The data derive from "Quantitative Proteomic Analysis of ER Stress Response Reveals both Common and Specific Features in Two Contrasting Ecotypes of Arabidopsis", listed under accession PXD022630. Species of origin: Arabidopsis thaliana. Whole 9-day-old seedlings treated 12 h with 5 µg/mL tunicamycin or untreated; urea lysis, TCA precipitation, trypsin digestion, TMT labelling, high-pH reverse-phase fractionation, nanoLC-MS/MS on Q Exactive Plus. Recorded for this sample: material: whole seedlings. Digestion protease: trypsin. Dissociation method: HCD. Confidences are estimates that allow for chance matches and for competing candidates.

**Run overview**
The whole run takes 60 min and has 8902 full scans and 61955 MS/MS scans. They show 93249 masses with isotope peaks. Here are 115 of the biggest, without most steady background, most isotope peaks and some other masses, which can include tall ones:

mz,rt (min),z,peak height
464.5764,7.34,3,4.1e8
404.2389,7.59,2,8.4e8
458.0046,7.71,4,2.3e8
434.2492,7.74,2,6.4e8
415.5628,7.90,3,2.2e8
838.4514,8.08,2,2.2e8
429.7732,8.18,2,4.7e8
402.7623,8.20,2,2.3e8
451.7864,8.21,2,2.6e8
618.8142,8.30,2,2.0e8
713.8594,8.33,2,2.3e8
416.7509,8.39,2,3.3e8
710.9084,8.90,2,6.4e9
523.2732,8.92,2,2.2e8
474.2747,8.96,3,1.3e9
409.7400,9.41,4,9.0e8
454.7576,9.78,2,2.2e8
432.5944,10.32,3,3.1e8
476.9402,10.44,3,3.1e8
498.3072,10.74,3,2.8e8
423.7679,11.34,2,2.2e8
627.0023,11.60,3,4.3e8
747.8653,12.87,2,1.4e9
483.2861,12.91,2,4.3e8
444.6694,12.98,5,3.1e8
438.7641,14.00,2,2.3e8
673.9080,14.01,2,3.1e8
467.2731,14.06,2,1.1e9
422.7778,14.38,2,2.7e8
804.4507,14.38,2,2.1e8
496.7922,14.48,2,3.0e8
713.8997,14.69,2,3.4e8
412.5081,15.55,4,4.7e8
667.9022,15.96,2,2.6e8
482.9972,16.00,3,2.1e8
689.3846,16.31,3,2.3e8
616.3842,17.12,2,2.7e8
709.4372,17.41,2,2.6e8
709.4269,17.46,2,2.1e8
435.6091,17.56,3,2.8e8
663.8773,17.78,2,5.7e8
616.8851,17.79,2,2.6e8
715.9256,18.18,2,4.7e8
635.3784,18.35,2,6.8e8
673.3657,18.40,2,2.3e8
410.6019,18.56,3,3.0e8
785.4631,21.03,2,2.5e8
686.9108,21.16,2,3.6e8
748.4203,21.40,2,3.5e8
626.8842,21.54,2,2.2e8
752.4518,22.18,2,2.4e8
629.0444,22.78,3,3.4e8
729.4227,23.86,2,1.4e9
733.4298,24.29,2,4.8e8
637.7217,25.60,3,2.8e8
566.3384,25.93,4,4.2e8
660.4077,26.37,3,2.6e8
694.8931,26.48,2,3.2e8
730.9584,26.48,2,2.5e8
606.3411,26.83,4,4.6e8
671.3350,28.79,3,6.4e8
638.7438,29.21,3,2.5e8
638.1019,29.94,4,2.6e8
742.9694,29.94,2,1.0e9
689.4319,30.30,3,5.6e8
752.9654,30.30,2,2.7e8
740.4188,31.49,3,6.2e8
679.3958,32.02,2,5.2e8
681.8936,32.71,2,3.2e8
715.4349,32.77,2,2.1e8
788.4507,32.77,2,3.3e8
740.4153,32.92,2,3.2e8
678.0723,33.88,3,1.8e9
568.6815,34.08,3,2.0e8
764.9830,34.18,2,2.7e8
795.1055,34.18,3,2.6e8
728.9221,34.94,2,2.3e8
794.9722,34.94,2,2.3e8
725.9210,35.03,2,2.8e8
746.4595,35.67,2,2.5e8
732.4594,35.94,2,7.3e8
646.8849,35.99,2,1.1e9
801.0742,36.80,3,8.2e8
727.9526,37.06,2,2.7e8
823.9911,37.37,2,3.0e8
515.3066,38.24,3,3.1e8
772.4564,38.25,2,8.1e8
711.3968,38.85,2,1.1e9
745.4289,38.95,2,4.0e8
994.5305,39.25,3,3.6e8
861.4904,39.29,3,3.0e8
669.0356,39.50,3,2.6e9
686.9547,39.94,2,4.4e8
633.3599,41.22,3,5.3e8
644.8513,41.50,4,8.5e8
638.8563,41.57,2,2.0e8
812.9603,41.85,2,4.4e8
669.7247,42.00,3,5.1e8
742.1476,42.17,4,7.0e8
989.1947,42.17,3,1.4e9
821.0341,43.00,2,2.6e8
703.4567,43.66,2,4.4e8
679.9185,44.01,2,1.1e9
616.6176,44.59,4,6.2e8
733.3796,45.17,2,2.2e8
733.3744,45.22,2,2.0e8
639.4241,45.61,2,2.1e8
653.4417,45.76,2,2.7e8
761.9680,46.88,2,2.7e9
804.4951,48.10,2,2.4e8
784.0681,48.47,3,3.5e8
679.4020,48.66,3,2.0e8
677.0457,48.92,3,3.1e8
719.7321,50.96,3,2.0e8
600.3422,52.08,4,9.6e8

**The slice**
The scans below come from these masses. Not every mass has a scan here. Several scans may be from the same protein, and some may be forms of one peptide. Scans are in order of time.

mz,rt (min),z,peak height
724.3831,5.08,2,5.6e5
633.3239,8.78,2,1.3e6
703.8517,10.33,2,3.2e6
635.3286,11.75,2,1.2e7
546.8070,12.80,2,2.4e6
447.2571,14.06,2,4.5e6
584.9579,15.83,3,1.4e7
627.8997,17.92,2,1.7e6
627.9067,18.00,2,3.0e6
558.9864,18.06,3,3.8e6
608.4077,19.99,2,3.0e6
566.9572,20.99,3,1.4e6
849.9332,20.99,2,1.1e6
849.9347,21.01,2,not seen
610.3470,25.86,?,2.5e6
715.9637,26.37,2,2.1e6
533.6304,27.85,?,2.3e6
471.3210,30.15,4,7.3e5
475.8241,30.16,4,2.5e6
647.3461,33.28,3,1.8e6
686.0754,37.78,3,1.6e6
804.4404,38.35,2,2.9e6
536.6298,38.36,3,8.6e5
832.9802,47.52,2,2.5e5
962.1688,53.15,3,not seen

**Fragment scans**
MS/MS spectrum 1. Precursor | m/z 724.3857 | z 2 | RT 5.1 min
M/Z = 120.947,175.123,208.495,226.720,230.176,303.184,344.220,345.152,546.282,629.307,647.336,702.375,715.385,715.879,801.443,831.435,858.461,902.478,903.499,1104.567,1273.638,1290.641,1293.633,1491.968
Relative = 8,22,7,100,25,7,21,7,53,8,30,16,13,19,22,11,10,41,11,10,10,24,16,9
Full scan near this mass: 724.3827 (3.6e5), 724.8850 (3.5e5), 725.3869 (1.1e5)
Matched peaks:
* 175.12 = y1
* 230.18 = tag ion
* 303.18 = y2
* 344.22 = b1
* 546.28 = b3
* 629.31 = b4-18
* 647.34 = b4
* 715.39 = prec-18^2+
* 715.88 = prec-17^2+
* 801.44 = y7
* 831.44 = b6
* 902.48 = y8
* 1104.57 = y10
* 1273.64 = b10
Call: [TMT6plex]-NSDTPSQSVQR - 0.99
Protein: SART-1 family protein DOT2 (DOT2, Q9LFE0)

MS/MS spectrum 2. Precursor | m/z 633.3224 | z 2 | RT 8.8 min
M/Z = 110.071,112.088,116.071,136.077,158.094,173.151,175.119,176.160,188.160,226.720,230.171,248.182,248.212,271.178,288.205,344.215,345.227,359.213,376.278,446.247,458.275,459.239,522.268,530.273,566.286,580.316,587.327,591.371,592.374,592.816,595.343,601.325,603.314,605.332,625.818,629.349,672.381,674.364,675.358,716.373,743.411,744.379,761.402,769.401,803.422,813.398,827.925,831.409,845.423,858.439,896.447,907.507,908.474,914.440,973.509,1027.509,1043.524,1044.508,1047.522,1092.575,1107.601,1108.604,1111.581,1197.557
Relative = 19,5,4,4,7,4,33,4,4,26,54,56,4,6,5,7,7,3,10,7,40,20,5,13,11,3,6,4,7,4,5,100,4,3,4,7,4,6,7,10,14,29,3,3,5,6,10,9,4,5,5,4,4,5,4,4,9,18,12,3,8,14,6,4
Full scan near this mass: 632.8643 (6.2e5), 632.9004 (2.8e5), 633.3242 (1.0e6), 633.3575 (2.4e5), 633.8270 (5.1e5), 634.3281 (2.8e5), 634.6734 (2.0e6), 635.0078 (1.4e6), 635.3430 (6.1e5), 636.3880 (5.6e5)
Matched peaks:
* 112.09 = imm R-17
* 158.09 = y1-17
* 175.12 = y1
* 230.17 = tag ion
* 271.18 = y2-17
* 288.21 = y2
* 344.22 = b1
* 458.28 = y4-64
* 459.24 = b2
* 522.27 = y4
* 530.27 = b3
* 601.33 = prec-64^2+
* 629.35 = b4
* 716.37 = a5
* 743.41 = y7-64
* 744.38 = b5
* 803.42 = a6
* 813.40 = b6-18
* 831.41 = b6
* 858.44 = y8-64
* 914.44 = b7-64
Call: [TMT6plex]-NDAVDSM[Oxidation]LR - 0.90
Protein: hypothetical protein (AT9943_LOCUS7852, A0A7G2EEC1)

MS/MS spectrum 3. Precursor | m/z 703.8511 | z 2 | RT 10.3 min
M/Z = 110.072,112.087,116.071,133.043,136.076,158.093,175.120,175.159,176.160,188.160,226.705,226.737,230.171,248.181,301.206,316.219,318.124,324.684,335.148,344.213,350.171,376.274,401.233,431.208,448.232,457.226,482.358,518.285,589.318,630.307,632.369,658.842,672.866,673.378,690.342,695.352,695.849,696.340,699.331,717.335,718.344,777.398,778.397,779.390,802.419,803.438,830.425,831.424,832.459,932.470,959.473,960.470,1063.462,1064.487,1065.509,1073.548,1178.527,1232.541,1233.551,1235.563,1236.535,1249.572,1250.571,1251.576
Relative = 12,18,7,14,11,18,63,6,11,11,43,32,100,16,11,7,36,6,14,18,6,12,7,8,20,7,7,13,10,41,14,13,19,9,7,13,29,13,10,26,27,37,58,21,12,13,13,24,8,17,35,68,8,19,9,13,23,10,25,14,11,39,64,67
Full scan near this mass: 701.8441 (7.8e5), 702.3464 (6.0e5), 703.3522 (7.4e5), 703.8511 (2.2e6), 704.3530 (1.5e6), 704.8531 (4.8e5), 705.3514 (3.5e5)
Matched peaks:
* 112.09 = imm R-17
* 133.04 = imm C(cam)
* 158.09 = y1-17
* 175.12 = y1
* 230.17 = tag ion
* 316.22 = a1
* 318.12 = y2-17
* 335.15 = y2
* 344.21 = b1
* 401.23 = b2
* 431.21 = y3-17
* 448.23 = y3
* 630.31 = b4
* 690.34 = y5
* 695.35 = prec-17^2+
* 699.33 = b5-18
* 717.34 = b5
* 777.40 = y6
* 802.42 = a6
* 830.43 = b6
* 959.47 = b7
* 1063.46 = y9
* 1232.54 = b9
Call: [TMT6plex]-NGNDSLEIC[Carbamidomethyl]R - 0.90
Protein: hypothetical protein (AT9943_LOCUS7852, A0A7G2EEC1)

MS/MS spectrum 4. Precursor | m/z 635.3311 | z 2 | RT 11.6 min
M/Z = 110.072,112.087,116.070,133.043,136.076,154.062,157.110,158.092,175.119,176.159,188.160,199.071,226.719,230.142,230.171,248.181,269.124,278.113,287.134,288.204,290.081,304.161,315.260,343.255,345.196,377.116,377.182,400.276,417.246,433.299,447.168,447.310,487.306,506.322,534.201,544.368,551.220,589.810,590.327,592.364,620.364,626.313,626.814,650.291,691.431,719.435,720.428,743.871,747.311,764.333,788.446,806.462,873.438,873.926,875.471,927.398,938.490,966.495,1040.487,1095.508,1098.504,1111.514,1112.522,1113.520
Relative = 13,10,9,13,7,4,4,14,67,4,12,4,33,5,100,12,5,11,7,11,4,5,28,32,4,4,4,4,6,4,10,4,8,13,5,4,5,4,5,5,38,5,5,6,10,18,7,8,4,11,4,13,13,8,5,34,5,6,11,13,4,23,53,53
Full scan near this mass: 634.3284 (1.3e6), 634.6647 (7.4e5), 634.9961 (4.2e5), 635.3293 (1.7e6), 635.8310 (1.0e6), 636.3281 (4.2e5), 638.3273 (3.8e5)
Matched peaks:
* 112.09 = imm R-17
* 133.04 = imm C(cam)
* 136.08 = imm Y
* 157.11 = y1-18
* 158.09 = y1-17
* 175.12 = y1
* 230.17 = tag ion
* 278.11 = int. YN
* 287.13 = y2-17
* 290.08 = int. C[Carbamidomethyl]E
* 304.16 = y2
* 315.26 = a1
* 343.26 = b1
* 377.12 = int. SC[Carbamidomethyl]E
* 377.18 = int. YNV
* 447.17 = y3-17
* 506.32 = b2
* 534.20 = y4-17
* 551.22 = y4
* 592.36 = a3
* 620.36 = b3
* 626.31 = prec-18^2+
* 626.81 = prec-17^2+
* 650.29 = y5
* 691.43 = a4
* 719.44 = b4
* 720.43 = b4 iso1
* 747.31 = y6-17
* 764.33 = y6
* 788.45 = b5-18
* 806.46 = b5
* 927.40 = y7
* 938.49 = a6
* 966.50 = b6
Call: [TMT6plex]-IYNVSC[Carbamidomethyl]ER - 0.99
Protein: Multiple organellar RNA editing factor 5, chloroplastic/mitochondrial (MORF5, Q9C7Y2) (or a close relative)

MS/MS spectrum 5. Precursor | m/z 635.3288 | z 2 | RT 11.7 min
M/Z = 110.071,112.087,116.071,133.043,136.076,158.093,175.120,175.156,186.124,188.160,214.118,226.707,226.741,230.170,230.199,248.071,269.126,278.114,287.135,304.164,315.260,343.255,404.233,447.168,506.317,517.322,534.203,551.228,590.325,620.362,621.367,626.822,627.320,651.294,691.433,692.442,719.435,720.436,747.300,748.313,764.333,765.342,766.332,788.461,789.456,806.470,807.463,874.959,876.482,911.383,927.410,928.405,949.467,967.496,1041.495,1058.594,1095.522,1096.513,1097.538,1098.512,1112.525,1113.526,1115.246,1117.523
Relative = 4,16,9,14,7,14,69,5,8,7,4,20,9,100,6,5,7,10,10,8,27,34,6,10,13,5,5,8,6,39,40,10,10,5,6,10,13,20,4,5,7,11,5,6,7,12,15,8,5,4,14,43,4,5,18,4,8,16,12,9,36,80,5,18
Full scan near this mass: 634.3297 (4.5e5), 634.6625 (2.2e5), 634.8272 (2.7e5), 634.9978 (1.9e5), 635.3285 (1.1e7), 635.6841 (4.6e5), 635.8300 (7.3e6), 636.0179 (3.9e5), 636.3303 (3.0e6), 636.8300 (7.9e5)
Same precursor as scan 4 and at about the same time. The peaks in common include scan 4's b3, b4, b5, y1, y2, y4, y6 and y7.
Matched peaks:
* 112.09 = imm R-17
* 133.04 = imm C(cam)
* 136.08 = imm Y
* 158.09 = y1-17
* 175.12 = y1
* 230.17 = tag ion
* 287.14 = y2-17
* 304.16 = y2
* 315.26 = a1
* 343.26 = b1
* 447.17 = y3-17
* 506.32 = b2
* 534.20 = y4-17
* 551.23 = y4
* 620.36 = b3
* 626.82 = prec-17^2+
* 627.32 = prec-17^2+ iso1
* 691.43 = a4
* 719.44 = b4
* 747.30 = y6-17
* 764.33 = y6
* 788.46 = b5-18
* 789.46 = b5-17
* 806.47 = b5
* 927.41 = y7
* 949.47 = b6-17
* 1095.52 = b7
Call: [TMT6plex]-IYNVSC[Carbamidomethyl]ER - 0.90
Protein: Multiple organellar RNA editing factor 5, chloroplastic/mitochondrial (MORF5, Q9C7Y2) (or a close relative)

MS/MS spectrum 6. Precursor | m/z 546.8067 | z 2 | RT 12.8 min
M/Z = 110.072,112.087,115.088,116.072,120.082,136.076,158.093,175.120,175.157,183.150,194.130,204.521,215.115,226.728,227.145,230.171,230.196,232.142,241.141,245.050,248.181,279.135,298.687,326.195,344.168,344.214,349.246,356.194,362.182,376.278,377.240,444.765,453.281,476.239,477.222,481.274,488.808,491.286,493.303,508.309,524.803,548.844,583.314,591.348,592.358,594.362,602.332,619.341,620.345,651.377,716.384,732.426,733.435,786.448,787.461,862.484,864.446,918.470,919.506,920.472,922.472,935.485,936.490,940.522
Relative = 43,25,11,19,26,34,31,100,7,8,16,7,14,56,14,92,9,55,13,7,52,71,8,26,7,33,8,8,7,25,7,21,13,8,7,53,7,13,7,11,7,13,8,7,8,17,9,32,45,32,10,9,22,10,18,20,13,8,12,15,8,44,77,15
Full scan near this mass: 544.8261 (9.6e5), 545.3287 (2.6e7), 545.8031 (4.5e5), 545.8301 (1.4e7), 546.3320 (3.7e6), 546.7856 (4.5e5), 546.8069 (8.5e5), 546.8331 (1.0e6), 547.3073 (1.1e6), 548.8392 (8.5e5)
Matched peaks:
* 112.09 = imm R-17
* 120.08 = imm F
* 158.09 = y1-17
* 175.12 = y1
* 215.12 = y2-17
* 230.17 = tag ion
* 232.14 = y2
* 349.25 = a1
* 356.19 = int. NQL
* 377.24 = b1
* 491.29 = b2
* 591.35 = a3
* 602.33 = y5
* 619.34 = b3
* 716.38 = y6
* 732.43 = b4
* 918.47 = b6
Call: [TMT6plex]-FNQLEGR - 0.95
Protein: Protein arginine methyltransferase NDUFAF7 (F13M7.11, Q9MAT8)

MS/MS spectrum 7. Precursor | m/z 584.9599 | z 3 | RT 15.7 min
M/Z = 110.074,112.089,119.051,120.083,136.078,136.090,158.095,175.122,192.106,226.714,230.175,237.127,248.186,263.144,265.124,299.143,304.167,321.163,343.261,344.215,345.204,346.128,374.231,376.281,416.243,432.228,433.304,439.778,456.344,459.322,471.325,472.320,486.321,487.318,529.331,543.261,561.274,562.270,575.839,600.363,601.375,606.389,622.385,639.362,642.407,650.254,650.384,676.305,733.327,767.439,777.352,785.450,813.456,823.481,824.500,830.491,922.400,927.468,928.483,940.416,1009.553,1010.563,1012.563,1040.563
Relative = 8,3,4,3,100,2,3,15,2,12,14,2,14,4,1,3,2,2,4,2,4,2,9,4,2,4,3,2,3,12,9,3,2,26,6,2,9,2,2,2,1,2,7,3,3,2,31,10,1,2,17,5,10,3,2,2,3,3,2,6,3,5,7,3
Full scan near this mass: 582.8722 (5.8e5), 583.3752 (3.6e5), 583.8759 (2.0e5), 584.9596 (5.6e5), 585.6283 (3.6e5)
Matched peaks:
* 112.09 = imm R-17
* 136.08 = imm Y
* 158.10 = y1-17
* 175.12 = y1
* 230.18 = tag ion
* 237.13 = int. YT-28
* 265.12 = int. YT
* 304.17 = y2
* 346.13 = int. TDE
* 374.23 = b2
* 432.23 = y3
* 459.32 = a3
* 487.32 = b3
* 543.26 = y4-18
* 561.27 = y4
* 562.27 = y4 iso1
* 622.39 = a4
* 650.38 = b4
* 676.31 = y5
* 777.35 = y6
* 785.45 = a5
* 813.46 = b5
* 922.40 = y7-18
* 940.42 = y7
Call: [TMT6plex]-SGIYYYTDEQER - 0.99
Protein: peptide-methionine (S)-S-oxide reductase (AXX17_At4g29030, A0A178UYS9)

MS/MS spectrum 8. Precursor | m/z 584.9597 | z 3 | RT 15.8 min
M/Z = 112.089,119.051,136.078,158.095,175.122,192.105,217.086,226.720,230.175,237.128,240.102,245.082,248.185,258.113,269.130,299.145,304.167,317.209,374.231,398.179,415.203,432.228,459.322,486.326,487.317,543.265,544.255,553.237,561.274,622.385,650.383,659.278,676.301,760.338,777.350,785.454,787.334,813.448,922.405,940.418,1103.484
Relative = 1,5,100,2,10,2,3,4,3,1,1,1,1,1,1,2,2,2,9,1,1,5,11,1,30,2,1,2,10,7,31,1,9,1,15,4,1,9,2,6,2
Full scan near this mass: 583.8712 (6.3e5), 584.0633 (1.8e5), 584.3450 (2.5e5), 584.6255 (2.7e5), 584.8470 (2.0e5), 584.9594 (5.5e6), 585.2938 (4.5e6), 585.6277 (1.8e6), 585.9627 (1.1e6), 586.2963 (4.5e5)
The same precursor as scan 7 and at about the same time. The peaks in common include scan 7's b5, y1, y2, y3, y4, y5, y6 and y7.
Matched peaks:
* 112.09 = imm R-17
* 136.08 = imm Y
* 158.10 = y1-17
* 175.12 = y1
* 217.09 = int. TD
* 230.18 = tag ion
* 240.10 = int. EQ-18
* 245.08 = int. DE
* 258.11 = int. EQ
* 304.17 = y2
* 317.21 = b1
* 374.23 = b2
* 415.20 = y3-17
* 432.23 = y3
* 459.32 = a3
* 487.32 = b3
* 543.27 = y4-18
* 561.27 = y4
* 622.39 = a4
* 650.38 = b4
* 659.28 = y5-17
* 676.30 = y5
* 777.35 = y6
* 785.45 = a5
* 813.45 = b5
* 922.41 = y7-18
* 940.42 = y7
* 1103.48 = y8
Call: [TMT6plex]-SGIYYYTDEQER - 0.99
Protein: peptide-methionine (S)-S-oxide reductase (AXX17_At4g29030, A0A178UYS9)

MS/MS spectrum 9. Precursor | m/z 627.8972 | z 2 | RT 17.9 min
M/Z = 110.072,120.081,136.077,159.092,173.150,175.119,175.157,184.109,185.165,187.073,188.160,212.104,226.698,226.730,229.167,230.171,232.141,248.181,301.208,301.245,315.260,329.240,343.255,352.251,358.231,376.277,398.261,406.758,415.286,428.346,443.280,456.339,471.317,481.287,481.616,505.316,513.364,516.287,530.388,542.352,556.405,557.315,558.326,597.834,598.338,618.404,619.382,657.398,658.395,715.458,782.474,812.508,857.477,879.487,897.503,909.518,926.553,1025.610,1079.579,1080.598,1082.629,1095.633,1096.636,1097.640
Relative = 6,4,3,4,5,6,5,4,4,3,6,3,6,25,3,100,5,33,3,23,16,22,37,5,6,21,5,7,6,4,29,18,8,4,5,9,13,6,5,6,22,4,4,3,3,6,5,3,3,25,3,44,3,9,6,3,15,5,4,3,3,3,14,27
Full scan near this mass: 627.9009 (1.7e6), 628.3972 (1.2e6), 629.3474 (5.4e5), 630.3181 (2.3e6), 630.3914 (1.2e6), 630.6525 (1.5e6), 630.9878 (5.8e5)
Matched peaks:
* 230.17 = tag ion
* 301.25 = a1
* 329.24 = b1
* 358.23 = y4^2+
* 376.28 = y1
* 406.76 = y5^2+
* 415.29 = a2
* 443.28 = b2
* 505.32 = y2
* 618.40 = y3
* 619.38 = prec-17^2+
* 715.46 = y4
* 812.51 = y5
* 909.52 = y6-17
* 926.55 = y6
Call: [TMT6plex]-VNPPLEK[TMT6plex] - 0.90
Protein: HXXXD-type acyl-transferase family protein (At3g50270, A0A384L9F6)

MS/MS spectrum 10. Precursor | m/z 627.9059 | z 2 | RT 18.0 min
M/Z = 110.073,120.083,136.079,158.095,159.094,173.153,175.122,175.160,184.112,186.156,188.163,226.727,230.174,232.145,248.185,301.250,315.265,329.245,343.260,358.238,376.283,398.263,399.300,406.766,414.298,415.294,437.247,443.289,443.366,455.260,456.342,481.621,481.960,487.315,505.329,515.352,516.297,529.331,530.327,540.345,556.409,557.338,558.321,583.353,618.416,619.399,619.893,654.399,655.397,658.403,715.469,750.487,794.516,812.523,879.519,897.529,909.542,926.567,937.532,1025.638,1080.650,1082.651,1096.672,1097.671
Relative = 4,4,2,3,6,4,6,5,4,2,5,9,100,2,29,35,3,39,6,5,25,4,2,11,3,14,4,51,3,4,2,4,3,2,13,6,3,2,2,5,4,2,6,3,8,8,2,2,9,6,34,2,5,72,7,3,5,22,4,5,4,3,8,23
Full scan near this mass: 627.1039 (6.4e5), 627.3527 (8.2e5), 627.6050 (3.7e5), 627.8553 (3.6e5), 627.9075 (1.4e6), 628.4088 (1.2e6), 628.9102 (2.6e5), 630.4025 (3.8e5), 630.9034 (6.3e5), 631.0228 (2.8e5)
Same precursor as scan 9 and at about the same time. The peaks in common include that scan's b2, y1, y3, y4, y4^2+, y5, y5^2+ and y6.
Matched peaks:
* 230.17 = tag ion
* 301.25 = a1
* 329.25 = b1
* 358.24 = y4^2+
* 376.28 = y1
* 406.77 = y5^2+
* 415.29 = a2
* 437.25 = int. PPLE
* 443.29 = b2
* 487.32 = y2-18
* 505.33 = y2
* 540.35 = b3
* 618.42 = y3
* 619.40 = prec-17^2+
* 619.89 = prec-17^2+ iso1
* 715.47 = y4
* 750.49 = b5
* 794.52 = y5-18
* 812.52 = y5
* 909.54 = y6-17
* 926.57 = y6
Call: [TMT6plex]-VNPPLEK[TMT6plex] - 0.99
Protein: HXXXD-type acyl-transferase family protein (At3g50270, A0A384L9F6)

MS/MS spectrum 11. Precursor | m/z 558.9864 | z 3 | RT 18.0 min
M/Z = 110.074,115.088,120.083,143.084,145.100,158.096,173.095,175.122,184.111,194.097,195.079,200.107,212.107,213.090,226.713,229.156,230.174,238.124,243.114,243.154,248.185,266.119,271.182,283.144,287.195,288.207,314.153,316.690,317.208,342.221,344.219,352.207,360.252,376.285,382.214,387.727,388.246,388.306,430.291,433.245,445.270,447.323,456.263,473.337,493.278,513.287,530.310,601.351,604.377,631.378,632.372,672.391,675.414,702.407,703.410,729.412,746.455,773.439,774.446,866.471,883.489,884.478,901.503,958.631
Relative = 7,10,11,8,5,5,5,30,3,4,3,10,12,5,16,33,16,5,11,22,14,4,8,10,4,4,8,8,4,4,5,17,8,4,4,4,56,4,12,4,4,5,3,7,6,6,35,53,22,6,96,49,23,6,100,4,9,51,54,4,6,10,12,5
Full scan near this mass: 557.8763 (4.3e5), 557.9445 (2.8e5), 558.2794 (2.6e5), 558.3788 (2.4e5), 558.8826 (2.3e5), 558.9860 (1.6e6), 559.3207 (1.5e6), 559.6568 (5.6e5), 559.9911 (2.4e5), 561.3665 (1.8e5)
Matched peaks:
* 115.09 = int. AA-28
* 120.08 = imm F
* 143.08 = int. AA
* 145.10 = int. TA-28
* 158.10 = y1-17
* 173.10 = int. TA
* 175.12 = y1
* 200.11 = int. AQ
* 230.17 = tag ion
* 243.11 = int. AGN
* 271.18 = y2-17
* 287.20 = b1
* 288.21 = y2
* 314.15 = int. AAGN
* 342.22 = y3-17
* 360.25 = a2
* 388.25 = b2
* 456.26 = y4-17
* 513.29 = y5-17
* 530.31 = y5
* 601.35 = y6
* 604.38 = a4
* 632.37 = b4
* 672.39 = y7
* 675.41 = a5
* 703.41 = b5
* 746.46 = a6
* 773.44 = y8
* 774.45 = b6
* 883.49 = y9-18
* 901.50 = y9
Call: [TMT6plex]-GTPFAAQTAAGNAIR - 0.99
Protein: Small ribosomal subunit protein uS11c (rps11, P56802)

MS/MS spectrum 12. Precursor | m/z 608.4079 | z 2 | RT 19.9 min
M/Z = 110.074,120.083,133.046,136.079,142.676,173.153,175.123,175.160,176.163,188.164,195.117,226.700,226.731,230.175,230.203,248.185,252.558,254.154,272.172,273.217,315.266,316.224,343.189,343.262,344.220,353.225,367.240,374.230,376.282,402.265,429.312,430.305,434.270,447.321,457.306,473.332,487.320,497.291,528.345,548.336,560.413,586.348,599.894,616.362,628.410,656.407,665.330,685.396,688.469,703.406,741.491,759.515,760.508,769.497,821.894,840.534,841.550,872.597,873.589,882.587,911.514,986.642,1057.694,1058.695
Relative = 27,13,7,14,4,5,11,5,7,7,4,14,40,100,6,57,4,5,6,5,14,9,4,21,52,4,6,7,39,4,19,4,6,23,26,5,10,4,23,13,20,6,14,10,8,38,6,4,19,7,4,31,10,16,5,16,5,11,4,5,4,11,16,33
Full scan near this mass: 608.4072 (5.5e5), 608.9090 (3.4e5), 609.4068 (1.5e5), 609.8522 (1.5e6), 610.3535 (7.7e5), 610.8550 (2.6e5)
Matched peaks:
* 230.18 = tag ion
* 316.22 = a1
* 344.22 = b1
* 376.28 = y1
* 429.31 = a2
* 447.32 = y2
* 457.31 = b2
* 528.35 = b3
* 560.41 = y3
* 599.89 = prec-17^2+
* 628.41 = a4
* 656.41 = b4
* 688.47 = y4
* 741.49 = a5
* 759.52 = y5
* 760.51 = y5 iso1
* 769.50 = b5
* 840.53 = b6
* 841.55 = b6 iso1
* 872.60 = y6
* 873.59 = y6 iso1
Call: [TMT6plex]-NIAQLAK[TMT6plex] - 0.95
Protein: Diacylglycerol kinase 5 (DGK5, Q9C5E5)

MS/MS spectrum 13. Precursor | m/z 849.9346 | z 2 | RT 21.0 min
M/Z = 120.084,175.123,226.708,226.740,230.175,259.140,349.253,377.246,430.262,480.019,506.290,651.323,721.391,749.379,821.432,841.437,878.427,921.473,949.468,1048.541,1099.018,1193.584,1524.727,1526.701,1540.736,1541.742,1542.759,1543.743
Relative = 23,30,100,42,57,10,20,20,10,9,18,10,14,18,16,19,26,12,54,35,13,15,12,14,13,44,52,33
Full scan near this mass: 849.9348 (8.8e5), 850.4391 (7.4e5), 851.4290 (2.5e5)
Matched peaks:
* 120.08 = imm F
* 175.12 = y1
* 230.18 = tag ion
* 349.25 = a1
* 377.25 = b1
* 506.29 = b2
* 651.32 = y5
* 721.39 = a4
* 749.38 = b4
* 821.43 = y7
* 841.44 = prec-17^2+
* 878.43 = b5
* 921.47 = a6
* 949.47 = b6
* 1048.54 = b7
* 1193.58 = y10
* 1524.73 = b11
Call: [TMT6plex]-FENEEAVFNSQR - 0.99
Protein: Sorting nexin 2B (SNX2B, B9DFS6)

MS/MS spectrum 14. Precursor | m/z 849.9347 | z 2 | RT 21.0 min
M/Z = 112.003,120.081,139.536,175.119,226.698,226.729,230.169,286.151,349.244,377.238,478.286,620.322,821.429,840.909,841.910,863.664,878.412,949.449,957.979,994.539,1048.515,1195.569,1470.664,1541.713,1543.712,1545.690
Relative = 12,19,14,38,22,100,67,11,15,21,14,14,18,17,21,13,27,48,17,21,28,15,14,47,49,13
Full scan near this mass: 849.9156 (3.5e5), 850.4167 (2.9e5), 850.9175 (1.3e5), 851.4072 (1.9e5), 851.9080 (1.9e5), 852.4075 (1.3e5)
The same precursor as scan 13 and at about the same time. Recurring here: scan 13's b1, b5, b6, y1 and y7.
Matched peaks:
* 120.08 = imm F
* 175.12 = y1
* 230.17 = tag ion
* 286.15 = y2-17
* 349.24 = a1
* 377.24 = b1
* 478.29 = a2
* 620.32 = b3
* 821.43 = y7
* 840.91 = prec-18^2+
* 878.41 = b5
* 949.45 = b6
* 1048.52 = b7
* 1195.57 = b8
Call: [TMT6plex]-FENEEAVFNSQR - 0.99
Protein: Sorting nexin 2B (SNX2B, B9DFS6)

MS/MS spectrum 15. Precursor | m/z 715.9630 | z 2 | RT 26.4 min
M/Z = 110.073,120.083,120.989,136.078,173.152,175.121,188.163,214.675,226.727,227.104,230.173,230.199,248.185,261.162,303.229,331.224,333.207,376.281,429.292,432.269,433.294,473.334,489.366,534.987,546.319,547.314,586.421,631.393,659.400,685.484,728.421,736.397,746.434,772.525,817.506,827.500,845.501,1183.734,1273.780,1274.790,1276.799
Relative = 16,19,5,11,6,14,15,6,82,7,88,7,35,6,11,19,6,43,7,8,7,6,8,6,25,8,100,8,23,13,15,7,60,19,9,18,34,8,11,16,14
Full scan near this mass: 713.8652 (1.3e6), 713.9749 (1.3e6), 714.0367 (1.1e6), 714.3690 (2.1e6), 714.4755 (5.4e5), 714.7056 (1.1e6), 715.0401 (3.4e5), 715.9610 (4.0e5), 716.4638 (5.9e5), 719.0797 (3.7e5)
Matched peaks:
* 230.17 = tag ion
* 303.23 = a1
* 331.22 = b1
* 376.28 = y1
* 432.27 = b2
* 489.37 = y2
* 546.32 = b3
* 547.31 = b3 iso1
* 586.42 = y3
* 659.40 = b4
* 685.48 = y4
* 728.42 = b5-18
* 746.43 = b5
* 772.53 = y5
* 817.51 = a6
* 827.50 = b6-18
* 845.50 = b6
Call: [TMT6plex]-TTNLSVPLK[TMT6plex] - 0.99
Protein: Protein arginine methyltransferase NDUFAF7 (F13M7.11, Q9MAT8)

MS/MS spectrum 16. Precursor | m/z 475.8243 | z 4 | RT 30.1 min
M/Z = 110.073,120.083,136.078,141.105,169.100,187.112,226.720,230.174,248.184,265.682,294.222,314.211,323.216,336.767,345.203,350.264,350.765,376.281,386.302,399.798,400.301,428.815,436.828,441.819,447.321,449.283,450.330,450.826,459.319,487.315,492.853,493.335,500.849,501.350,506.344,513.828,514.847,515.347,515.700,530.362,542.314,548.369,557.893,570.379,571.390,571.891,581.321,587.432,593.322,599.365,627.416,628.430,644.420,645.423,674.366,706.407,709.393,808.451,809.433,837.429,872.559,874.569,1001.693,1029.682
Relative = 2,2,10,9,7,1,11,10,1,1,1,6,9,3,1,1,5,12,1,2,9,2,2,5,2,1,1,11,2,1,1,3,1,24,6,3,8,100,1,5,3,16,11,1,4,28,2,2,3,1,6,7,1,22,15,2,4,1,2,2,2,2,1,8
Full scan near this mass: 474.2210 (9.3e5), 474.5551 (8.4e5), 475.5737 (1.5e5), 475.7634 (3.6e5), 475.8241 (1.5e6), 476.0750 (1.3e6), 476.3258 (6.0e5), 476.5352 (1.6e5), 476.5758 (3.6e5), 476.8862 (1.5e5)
Matched peaks:
* 141.11 = int. PA-28
* 169.10 = int. PA
* 230.17 = tag ion
* 265.68 = y3-18^2+
* 294.22 = b1^2+
* 314.21 = y4-18^2+
* 323.22 = y4^2+
* 350.77 = b2^2+
* 376.28 = y1
* 400.30 = b3^2+
* 441.82 = b4-18^2+
* 450.83 = b4^2+
* 459.32 = y2-18
* 506.34 = b5-18^2+
* 515.35 = b5^2+
* 530.36 = y3-18
* 548.37 = y3
* 571.89 = b6^2+
* 587.43 = b1
* 627.42 = y4-18
* 628.43 = b7^2+
* 645.42 = y4
* 1001.69 = a5
* 1029.68 = b5
Call: [TMT6plex]-K[TMT6plex]IVTEILPATK[TMT6plex] - 0.99
Protein: peptide-methionine (S)-S-oxide reductase (AXX17_At4g29030, A0A178UYS9)

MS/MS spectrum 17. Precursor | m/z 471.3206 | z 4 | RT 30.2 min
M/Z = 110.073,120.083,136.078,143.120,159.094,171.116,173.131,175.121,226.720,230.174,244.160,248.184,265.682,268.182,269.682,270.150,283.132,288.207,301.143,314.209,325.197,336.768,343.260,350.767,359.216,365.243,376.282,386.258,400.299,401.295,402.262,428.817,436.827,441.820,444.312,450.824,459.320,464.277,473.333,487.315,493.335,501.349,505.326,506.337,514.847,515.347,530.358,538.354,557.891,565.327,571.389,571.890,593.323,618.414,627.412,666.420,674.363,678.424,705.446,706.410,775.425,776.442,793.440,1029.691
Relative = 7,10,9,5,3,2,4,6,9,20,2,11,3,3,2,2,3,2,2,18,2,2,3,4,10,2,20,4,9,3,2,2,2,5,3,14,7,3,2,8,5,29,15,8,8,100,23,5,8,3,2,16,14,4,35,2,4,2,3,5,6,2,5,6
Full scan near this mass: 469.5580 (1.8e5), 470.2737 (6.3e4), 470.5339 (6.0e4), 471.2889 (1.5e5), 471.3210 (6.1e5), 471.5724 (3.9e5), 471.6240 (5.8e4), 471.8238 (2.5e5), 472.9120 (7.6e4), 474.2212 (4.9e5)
Against scan 16, the neutral mass is about 18.01 Da lighter. The peaks in common include that scan's b2^2+, b3^2+, b4^2+, b5, b5^2+, b6^2+ and y1. Shifted by that mass, divided by the ion's charge: scan 16's y3 to 530.36, y4 to 627.41, y4^2+ to 314.21.
Matched peaks:
* 230.17 = tag ion
* 265.68 = y3^2+
* 314.21 = y4^2+
* 350.77 = b2^2+
* 376.28 = y1
* 400.30 = b3^2+
* 441.82 = b4-18^2+
* 450.82 = b4^2+
* 459.32 = y2
* 506.34 = b5-18^2+
* 515.35 = b5^2+
* 530.36 = y3
* 571.89 = b6^2+
* 627.41 = y4
* 1029.69 = b5
Call: [TMT6plex]-K[TMT6plex]IVTEILPAT[Dehydrated]K[TMT6plex] - 0.90
Protein: peptide-methionine (S)-S-oxide reductase (AXX17_At4g29030, A0A178UYS9)

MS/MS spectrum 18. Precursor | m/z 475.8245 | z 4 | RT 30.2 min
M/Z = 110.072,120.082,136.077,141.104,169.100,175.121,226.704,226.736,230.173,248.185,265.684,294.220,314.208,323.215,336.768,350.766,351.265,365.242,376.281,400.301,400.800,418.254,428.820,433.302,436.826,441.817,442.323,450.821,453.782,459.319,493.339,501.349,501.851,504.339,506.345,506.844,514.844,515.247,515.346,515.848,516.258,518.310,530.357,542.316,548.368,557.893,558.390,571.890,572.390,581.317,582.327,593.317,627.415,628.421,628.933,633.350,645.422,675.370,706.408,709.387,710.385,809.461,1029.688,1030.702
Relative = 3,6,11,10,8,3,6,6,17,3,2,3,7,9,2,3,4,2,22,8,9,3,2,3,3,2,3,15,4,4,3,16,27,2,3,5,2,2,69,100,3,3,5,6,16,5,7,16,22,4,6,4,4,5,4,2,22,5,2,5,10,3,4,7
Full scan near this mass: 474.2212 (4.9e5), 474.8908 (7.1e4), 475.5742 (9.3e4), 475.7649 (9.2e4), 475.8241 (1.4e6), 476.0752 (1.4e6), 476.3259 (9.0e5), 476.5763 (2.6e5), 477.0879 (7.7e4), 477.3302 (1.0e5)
The same precursor as scan 16 and at about the same time. Shared peaks include scan 16's b4^2+, b5, b5^2+, b6^2+, y1, y3, y4 and y4^2+.
Matched peaks:
* 230.17 = tag ion
* 265.68 = y3-18^2+
* 294.22 = b1^2+
* 314.21 = y4-18^2+
* 323.22 = y4^2+
* 350.77 = b2^2+
* 376.28 = y1
* 400.30 = b3^2+
* 441.82 = b4-18^2+
* 450.82 = b4^2+
* 459.32 = y2-18
* 506.35 = b5-18^2+
* 515.35 = b5^2+
* 530.36 = y3-18
* 548.37 = y3
* 571.89 = b6^2+
* 572.39 = b6^2+ iso1
* 627.42 = y4-18
* 645.42 = y4
* 1029.69 = b5
Call: [TMT6plex]-K[TMT6plex]IVTEILPATK[TMT6plex] - 0.99
Protein: peptide-methionine (S)-S-oxide reductase (AXX17_At4g29030, A0A178UYS9)

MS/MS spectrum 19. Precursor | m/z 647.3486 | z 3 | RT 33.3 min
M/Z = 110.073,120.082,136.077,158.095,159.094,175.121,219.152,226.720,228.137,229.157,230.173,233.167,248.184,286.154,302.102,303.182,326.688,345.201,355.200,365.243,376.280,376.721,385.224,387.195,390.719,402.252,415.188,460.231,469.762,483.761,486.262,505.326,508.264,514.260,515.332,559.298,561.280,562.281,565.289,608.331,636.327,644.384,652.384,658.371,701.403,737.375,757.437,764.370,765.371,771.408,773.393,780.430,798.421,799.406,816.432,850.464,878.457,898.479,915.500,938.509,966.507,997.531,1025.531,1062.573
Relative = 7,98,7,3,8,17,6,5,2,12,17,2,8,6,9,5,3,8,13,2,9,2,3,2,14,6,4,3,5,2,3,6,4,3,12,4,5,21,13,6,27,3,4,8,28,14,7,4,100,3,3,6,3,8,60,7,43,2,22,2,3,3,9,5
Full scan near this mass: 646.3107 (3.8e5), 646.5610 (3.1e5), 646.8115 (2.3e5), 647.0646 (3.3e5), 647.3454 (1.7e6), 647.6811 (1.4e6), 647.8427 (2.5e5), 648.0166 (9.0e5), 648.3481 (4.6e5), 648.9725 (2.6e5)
Matched peaks:
* 120.08 = imm F
* 136.08 = imm Y
* 158.10 = y1-17
* 175.12 = y1
* 228.14 = int. VQ
* 230.17 = tag ion
* 286.15 = y2-17
* 302.10 = int. N[Deamidated]GE
* 303.18 = y2
* 345.20 = b1
* 385.22 = y3-17
* 402.25 = y3
* 415.19 = int. N[Deamidated]GEI
* 508.26 = b2
* 515.33 = y4
* 565.29 = b3
* 608.33 = a4
* 636.33 = b4
* 644.38 = y5
* 701.40 = y6
* 737.38 = a5
* 765.37 = b5
* 798.42 = y14^2+
* 799.41 = y7-17
* 816.43 = y7
* 850.46 = a6
* 878.46 = b6
* 898.48 = y8-17
* 915.50 = y8
* 997.53 = a7
* 1025.53 = b7
* 1062.57 = y9
Call: [TMT6plex]-DYGAELFVN[Deamidated]GEIVQR - 0.99
Protein: Multiple organellar RNA editing factor 5, chloroplastic/mitochondrial (MORF5, Q9C7Y2) (or a close relative)

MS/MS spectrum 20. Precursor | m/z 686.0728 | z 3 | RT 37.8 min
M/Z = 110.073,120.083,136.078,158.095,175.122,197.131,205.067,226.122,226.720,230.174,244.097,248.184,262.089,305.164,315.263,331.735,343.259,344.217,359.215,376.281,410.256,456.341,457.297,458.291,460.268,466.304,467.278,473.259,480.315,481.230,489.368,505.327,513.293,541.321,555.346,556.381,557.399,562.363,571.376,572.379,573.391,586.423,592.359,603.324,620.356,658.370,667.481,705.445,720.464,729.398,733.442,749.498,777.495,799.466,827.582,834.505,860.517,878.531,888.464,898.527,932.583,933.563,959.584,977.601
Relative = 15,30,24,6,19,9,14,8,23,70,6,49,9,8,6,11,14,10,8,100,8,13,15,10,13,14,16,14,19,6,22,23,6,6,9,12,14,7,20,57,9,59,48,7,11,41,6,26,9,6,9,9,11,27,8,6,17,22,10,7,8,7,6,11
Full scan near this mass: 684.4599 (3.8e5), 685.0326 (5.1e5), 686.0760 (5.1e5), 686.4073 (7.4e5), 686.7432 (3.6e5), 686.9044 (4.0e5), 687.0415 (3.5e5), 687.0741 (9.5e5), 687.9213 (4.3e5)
Matched peaks:
* 136.08 = imm Y
* 230.17 = tag ion
* 262.09 = int. M[Oxidation]GG
* 315.26 = a1
* 343.26 = b1
* 344.22 = y4-18^2+
* 376.28 = y1
* 456.34 = b2
* 505.33 = y2
* 557.40 = b3
* 592.36 = y3
* 705.45 = y4
* 720.46 = b4
* 860.52 = b6-18
* 878.53 = b6
* 932.58 = y7
* 959.58 = b7-18
* 977.60 = b7
Call: [TMT6plex]-LITYGTVM[Oxidation]GGLLSEK[TMT6plex] - 0.99
Protein: hypothetical protein (AT9943_LOCUS7852, A0A7G2EEC1)

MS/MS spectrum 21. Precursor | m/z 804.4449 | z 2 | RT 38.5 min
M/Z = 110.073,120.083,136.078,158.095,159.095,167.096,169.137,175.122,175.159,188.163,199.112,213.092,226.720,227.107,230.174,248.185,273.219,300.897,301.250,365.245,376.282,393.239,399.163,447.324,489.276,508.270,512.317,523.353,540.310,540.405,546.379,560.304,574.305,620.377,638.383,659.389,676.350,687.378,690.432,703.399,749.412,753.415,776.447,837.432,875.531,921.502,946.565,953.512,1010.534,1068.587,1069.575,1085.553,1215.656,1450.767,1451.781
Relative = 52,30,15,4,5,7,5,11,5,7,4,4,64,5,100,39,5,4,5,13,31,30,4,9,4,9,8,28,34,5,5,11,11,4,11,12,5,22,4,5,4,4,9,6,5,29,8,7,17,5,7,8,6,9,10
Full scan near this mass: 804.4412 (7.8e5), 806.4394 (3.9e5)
Matched peaks:
* 120.08 = imm F
* 136.08 = imm Y
* 230.17 = tag ion
* 365.25 = a1
* 376.28 = y1
* 393.24 = b1
* 399.16 = int. PADD
* 512.32 = a2
* 523.35 = y2
* 540.31 = b2
* 620.38 = y3-18
* 638.38 = y3
* 659.39 = a3
* 687.38 = b3
* 753.42 = y4
* 921.50 = y6
* 1068.59 = y7
* 1085.55 = b7
* 1215.66 = y8
Call: [TMT6plex]-YFFPADDFK[TMT6plex] - 0.99
Protein: HXXXD-type acyl-transferase family protein (At3g50270, A0A384L9F6)
Likely co-fragmented peptide: [TMT6plex]-YDIGAGFGHFGIAVDDVAK[TMT6plex] (3+, m/z 804.11): y2 447.32, b2 508.27, b5 749.41, y5 776.45, y6 875.53, y7 946.57, b7 953.51, b8 1010.53

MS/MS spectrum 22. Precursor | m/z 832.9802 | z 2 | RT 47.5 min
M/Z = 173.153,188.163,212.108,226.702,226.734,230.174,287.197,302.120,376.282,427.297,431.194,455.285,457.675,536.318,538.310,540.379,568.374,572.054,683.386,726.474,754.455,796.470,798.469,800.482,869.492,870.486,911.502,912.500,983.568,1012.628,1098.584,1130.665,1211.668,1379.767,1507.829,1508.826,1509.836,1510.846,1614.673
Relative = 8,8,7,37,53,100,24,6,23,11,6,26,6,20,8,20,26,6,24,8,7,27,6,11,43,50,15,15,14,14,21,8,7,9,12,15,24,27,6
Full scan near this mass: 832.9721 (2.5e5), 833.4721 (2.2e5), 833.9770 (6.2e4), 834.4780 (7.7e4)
Matched peaks:
* 230.17 = tag ion
* 287.20 = b1
* 376.28 = y1
* 427.30 = a3
* 455.29 = b3
* 536.32 = y2
* 540.38 = a4
* 568.37 = b4
* 683.39 = y3
* 754.46 = b5
* 796.47 = y4
* 869.49 = b6
* 911.50 = y5
* 912.50 = y5 iso1
Call: [TMT6plex]-GPALWDIFC[Carbamidomethyl]K[TMT6plex] - 0.99
Protein: Beta-glucosidase 22 (BGLU22, Q9C8Y9)

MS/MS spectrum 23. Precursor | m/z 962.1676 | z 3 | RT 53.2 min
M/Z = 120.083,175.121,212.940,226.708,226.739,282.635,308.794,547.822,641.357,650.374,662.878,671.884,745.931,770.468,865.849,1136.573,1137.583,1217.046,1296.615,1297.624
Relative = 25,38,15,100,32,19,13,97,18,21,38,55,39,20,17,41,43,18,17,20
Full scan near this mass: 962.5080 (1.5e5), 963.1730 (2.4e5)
Matched peaks: -
Call: none found

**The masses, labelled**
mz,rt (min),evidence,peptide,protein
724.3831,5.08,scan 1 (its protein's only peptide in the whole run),[TMT6plex]-NSDTPSQSVQR,DOT2 (rests on one peptide)
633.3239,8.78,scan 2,[TMT6plex]-NDAVDSM[Oxidation]LR,hypothetical protein (A0A7G2EEC1)
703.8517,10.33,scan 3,[TMT6plex]-NGNDSLEIC[Carbamidomethyl]R,hypothetical protein (A0A7G2EEC1)
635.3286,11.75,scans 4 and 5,[TMT6plex]-IYNVSC[Carbamidomethyl]ER,MORF5 (or a close relative)
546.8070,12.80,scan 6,[TMT6plex]-FNQLEGR,F13M7.11
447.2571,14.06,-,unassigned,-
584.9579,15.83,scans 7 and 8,[TMT6plex]-SGIYYYTDEQER,peptide-methionine (S)-S-oxide reductase (A0A178UYS9)
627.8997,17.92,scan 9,[TMT6plex]-VNPPLEK[TMT6plex],HXXXD-type acyl-transferase family protein (A0A384L9F6)
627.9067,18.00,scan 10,[TMT6plex]-VNPPLEK[TMT6plex],HXXXD-type acyl-transferase family protein (A0A384L9F6)
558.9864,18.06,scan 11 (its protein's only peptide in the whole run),[TMT6plex]-GTPFAAQTAAGNAIR,rps11 (rests on one peptide)
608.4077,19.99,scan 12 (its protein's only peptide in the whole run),[TMT6plex]-NIAQLAK[TMT6plex],DGK5 (rests on one peptide)
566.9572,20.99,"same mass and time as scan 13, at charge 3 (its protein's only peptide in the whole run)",[TMT6plex]-FENEEAVFNSQR,SNX2B (rests on one peptide)
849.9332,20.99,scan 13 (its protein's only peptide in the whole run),[TMT6plex]-FENEEAVFNSQR,SNX2B (rests on one peptide)
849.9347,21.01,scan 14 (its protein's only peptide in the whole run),[TMT6plex]-FENEEAVFNSQR,SNX2B (rests on one peptide)
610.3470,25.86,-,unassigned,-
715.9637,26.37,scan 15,[TMT6plex]-TTNLSVPLK[TMT6plex],F13M7.11
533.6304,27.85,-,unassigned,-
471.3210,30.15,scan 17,[TMT6plex]-K[TMT6plex]IVTEILPAT[Dehydrated]K[TMT6plex],peptide-methionine (S)-S-oxide reductase (A0A178UYS9)
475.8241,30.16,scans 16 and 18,[TMT6plex]-K[TMT6plex]IVTEILPATK[TMT6plex],peptide-methionine (S)-S-oxide reductase (A0A178UYS9)
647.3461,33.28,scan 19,[TMT6plex]-DYGAELFVN[Deamidated]GEIVQR,MORF5 (or a close relative)
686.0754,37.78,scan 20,[TMT6plex]-LITYGTVM[Oxidation]GGLLSEK[TMT6plex],hypothetical protein (A0A7G2EEC1)
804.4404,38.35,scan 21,[TMT6plex]-YFFPADDFK[TMT6plex],HXXXD-type acyl-transferase family protein (A0A384L9F6)
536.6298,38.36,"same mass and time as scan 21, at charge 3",[TMT6plex]-YFFPADDFK[TMT6plex],HXXXD-type acyl-transferase family protein (A0A384L9F6)
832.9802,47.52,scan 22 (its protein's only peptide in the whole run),[TMT6plex]-GPALWDIFC[Carbamidomethyl]K[TMT6plex],BGLU22 (rests on one peptide)
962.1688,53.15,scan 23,unassigned,-

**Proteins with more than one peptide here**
- Scans 2, 3 and 20: 3 peptides of hypothetical protein (AT9943_LOCUS7852, A0A7G2EEC1). These scans cover residues 51-60, 78-86 and 244-258 of its 2252 residues.
- Scans 4, 5 and 19: 2 peptides of Multiple organellar RNA editing factor 5, chloroplastic/mitochondrial (MORF5, Q9C7Y2). These scans cover residues 135-142 and 179-193 of its 229 residues. Each could also come from a close relative.
- Scans 6 and 15: 2 peptides of Protein arginine methyltransferase NDUFAF7 (F13M7.11, Q9MAT8). These scans cover residues 76-82 and 122-130 of its 479 residues.
- Scans 7, 8, 16, 17 and 18: 2 peptides of peptide-methionine (S)-S-oxide reductase (AXX17_At4g29030, A0A178UYS9). These scans cover residues 185-196 and 212-222 of its 258 residues.
- Scans 9, 10 and 21: 2 peptides of HXXXD-type acyl-transferase family protein (At3g50270, A0A384L9F6). These scans cover residues 130-138 and 302-308 of its 450 residues.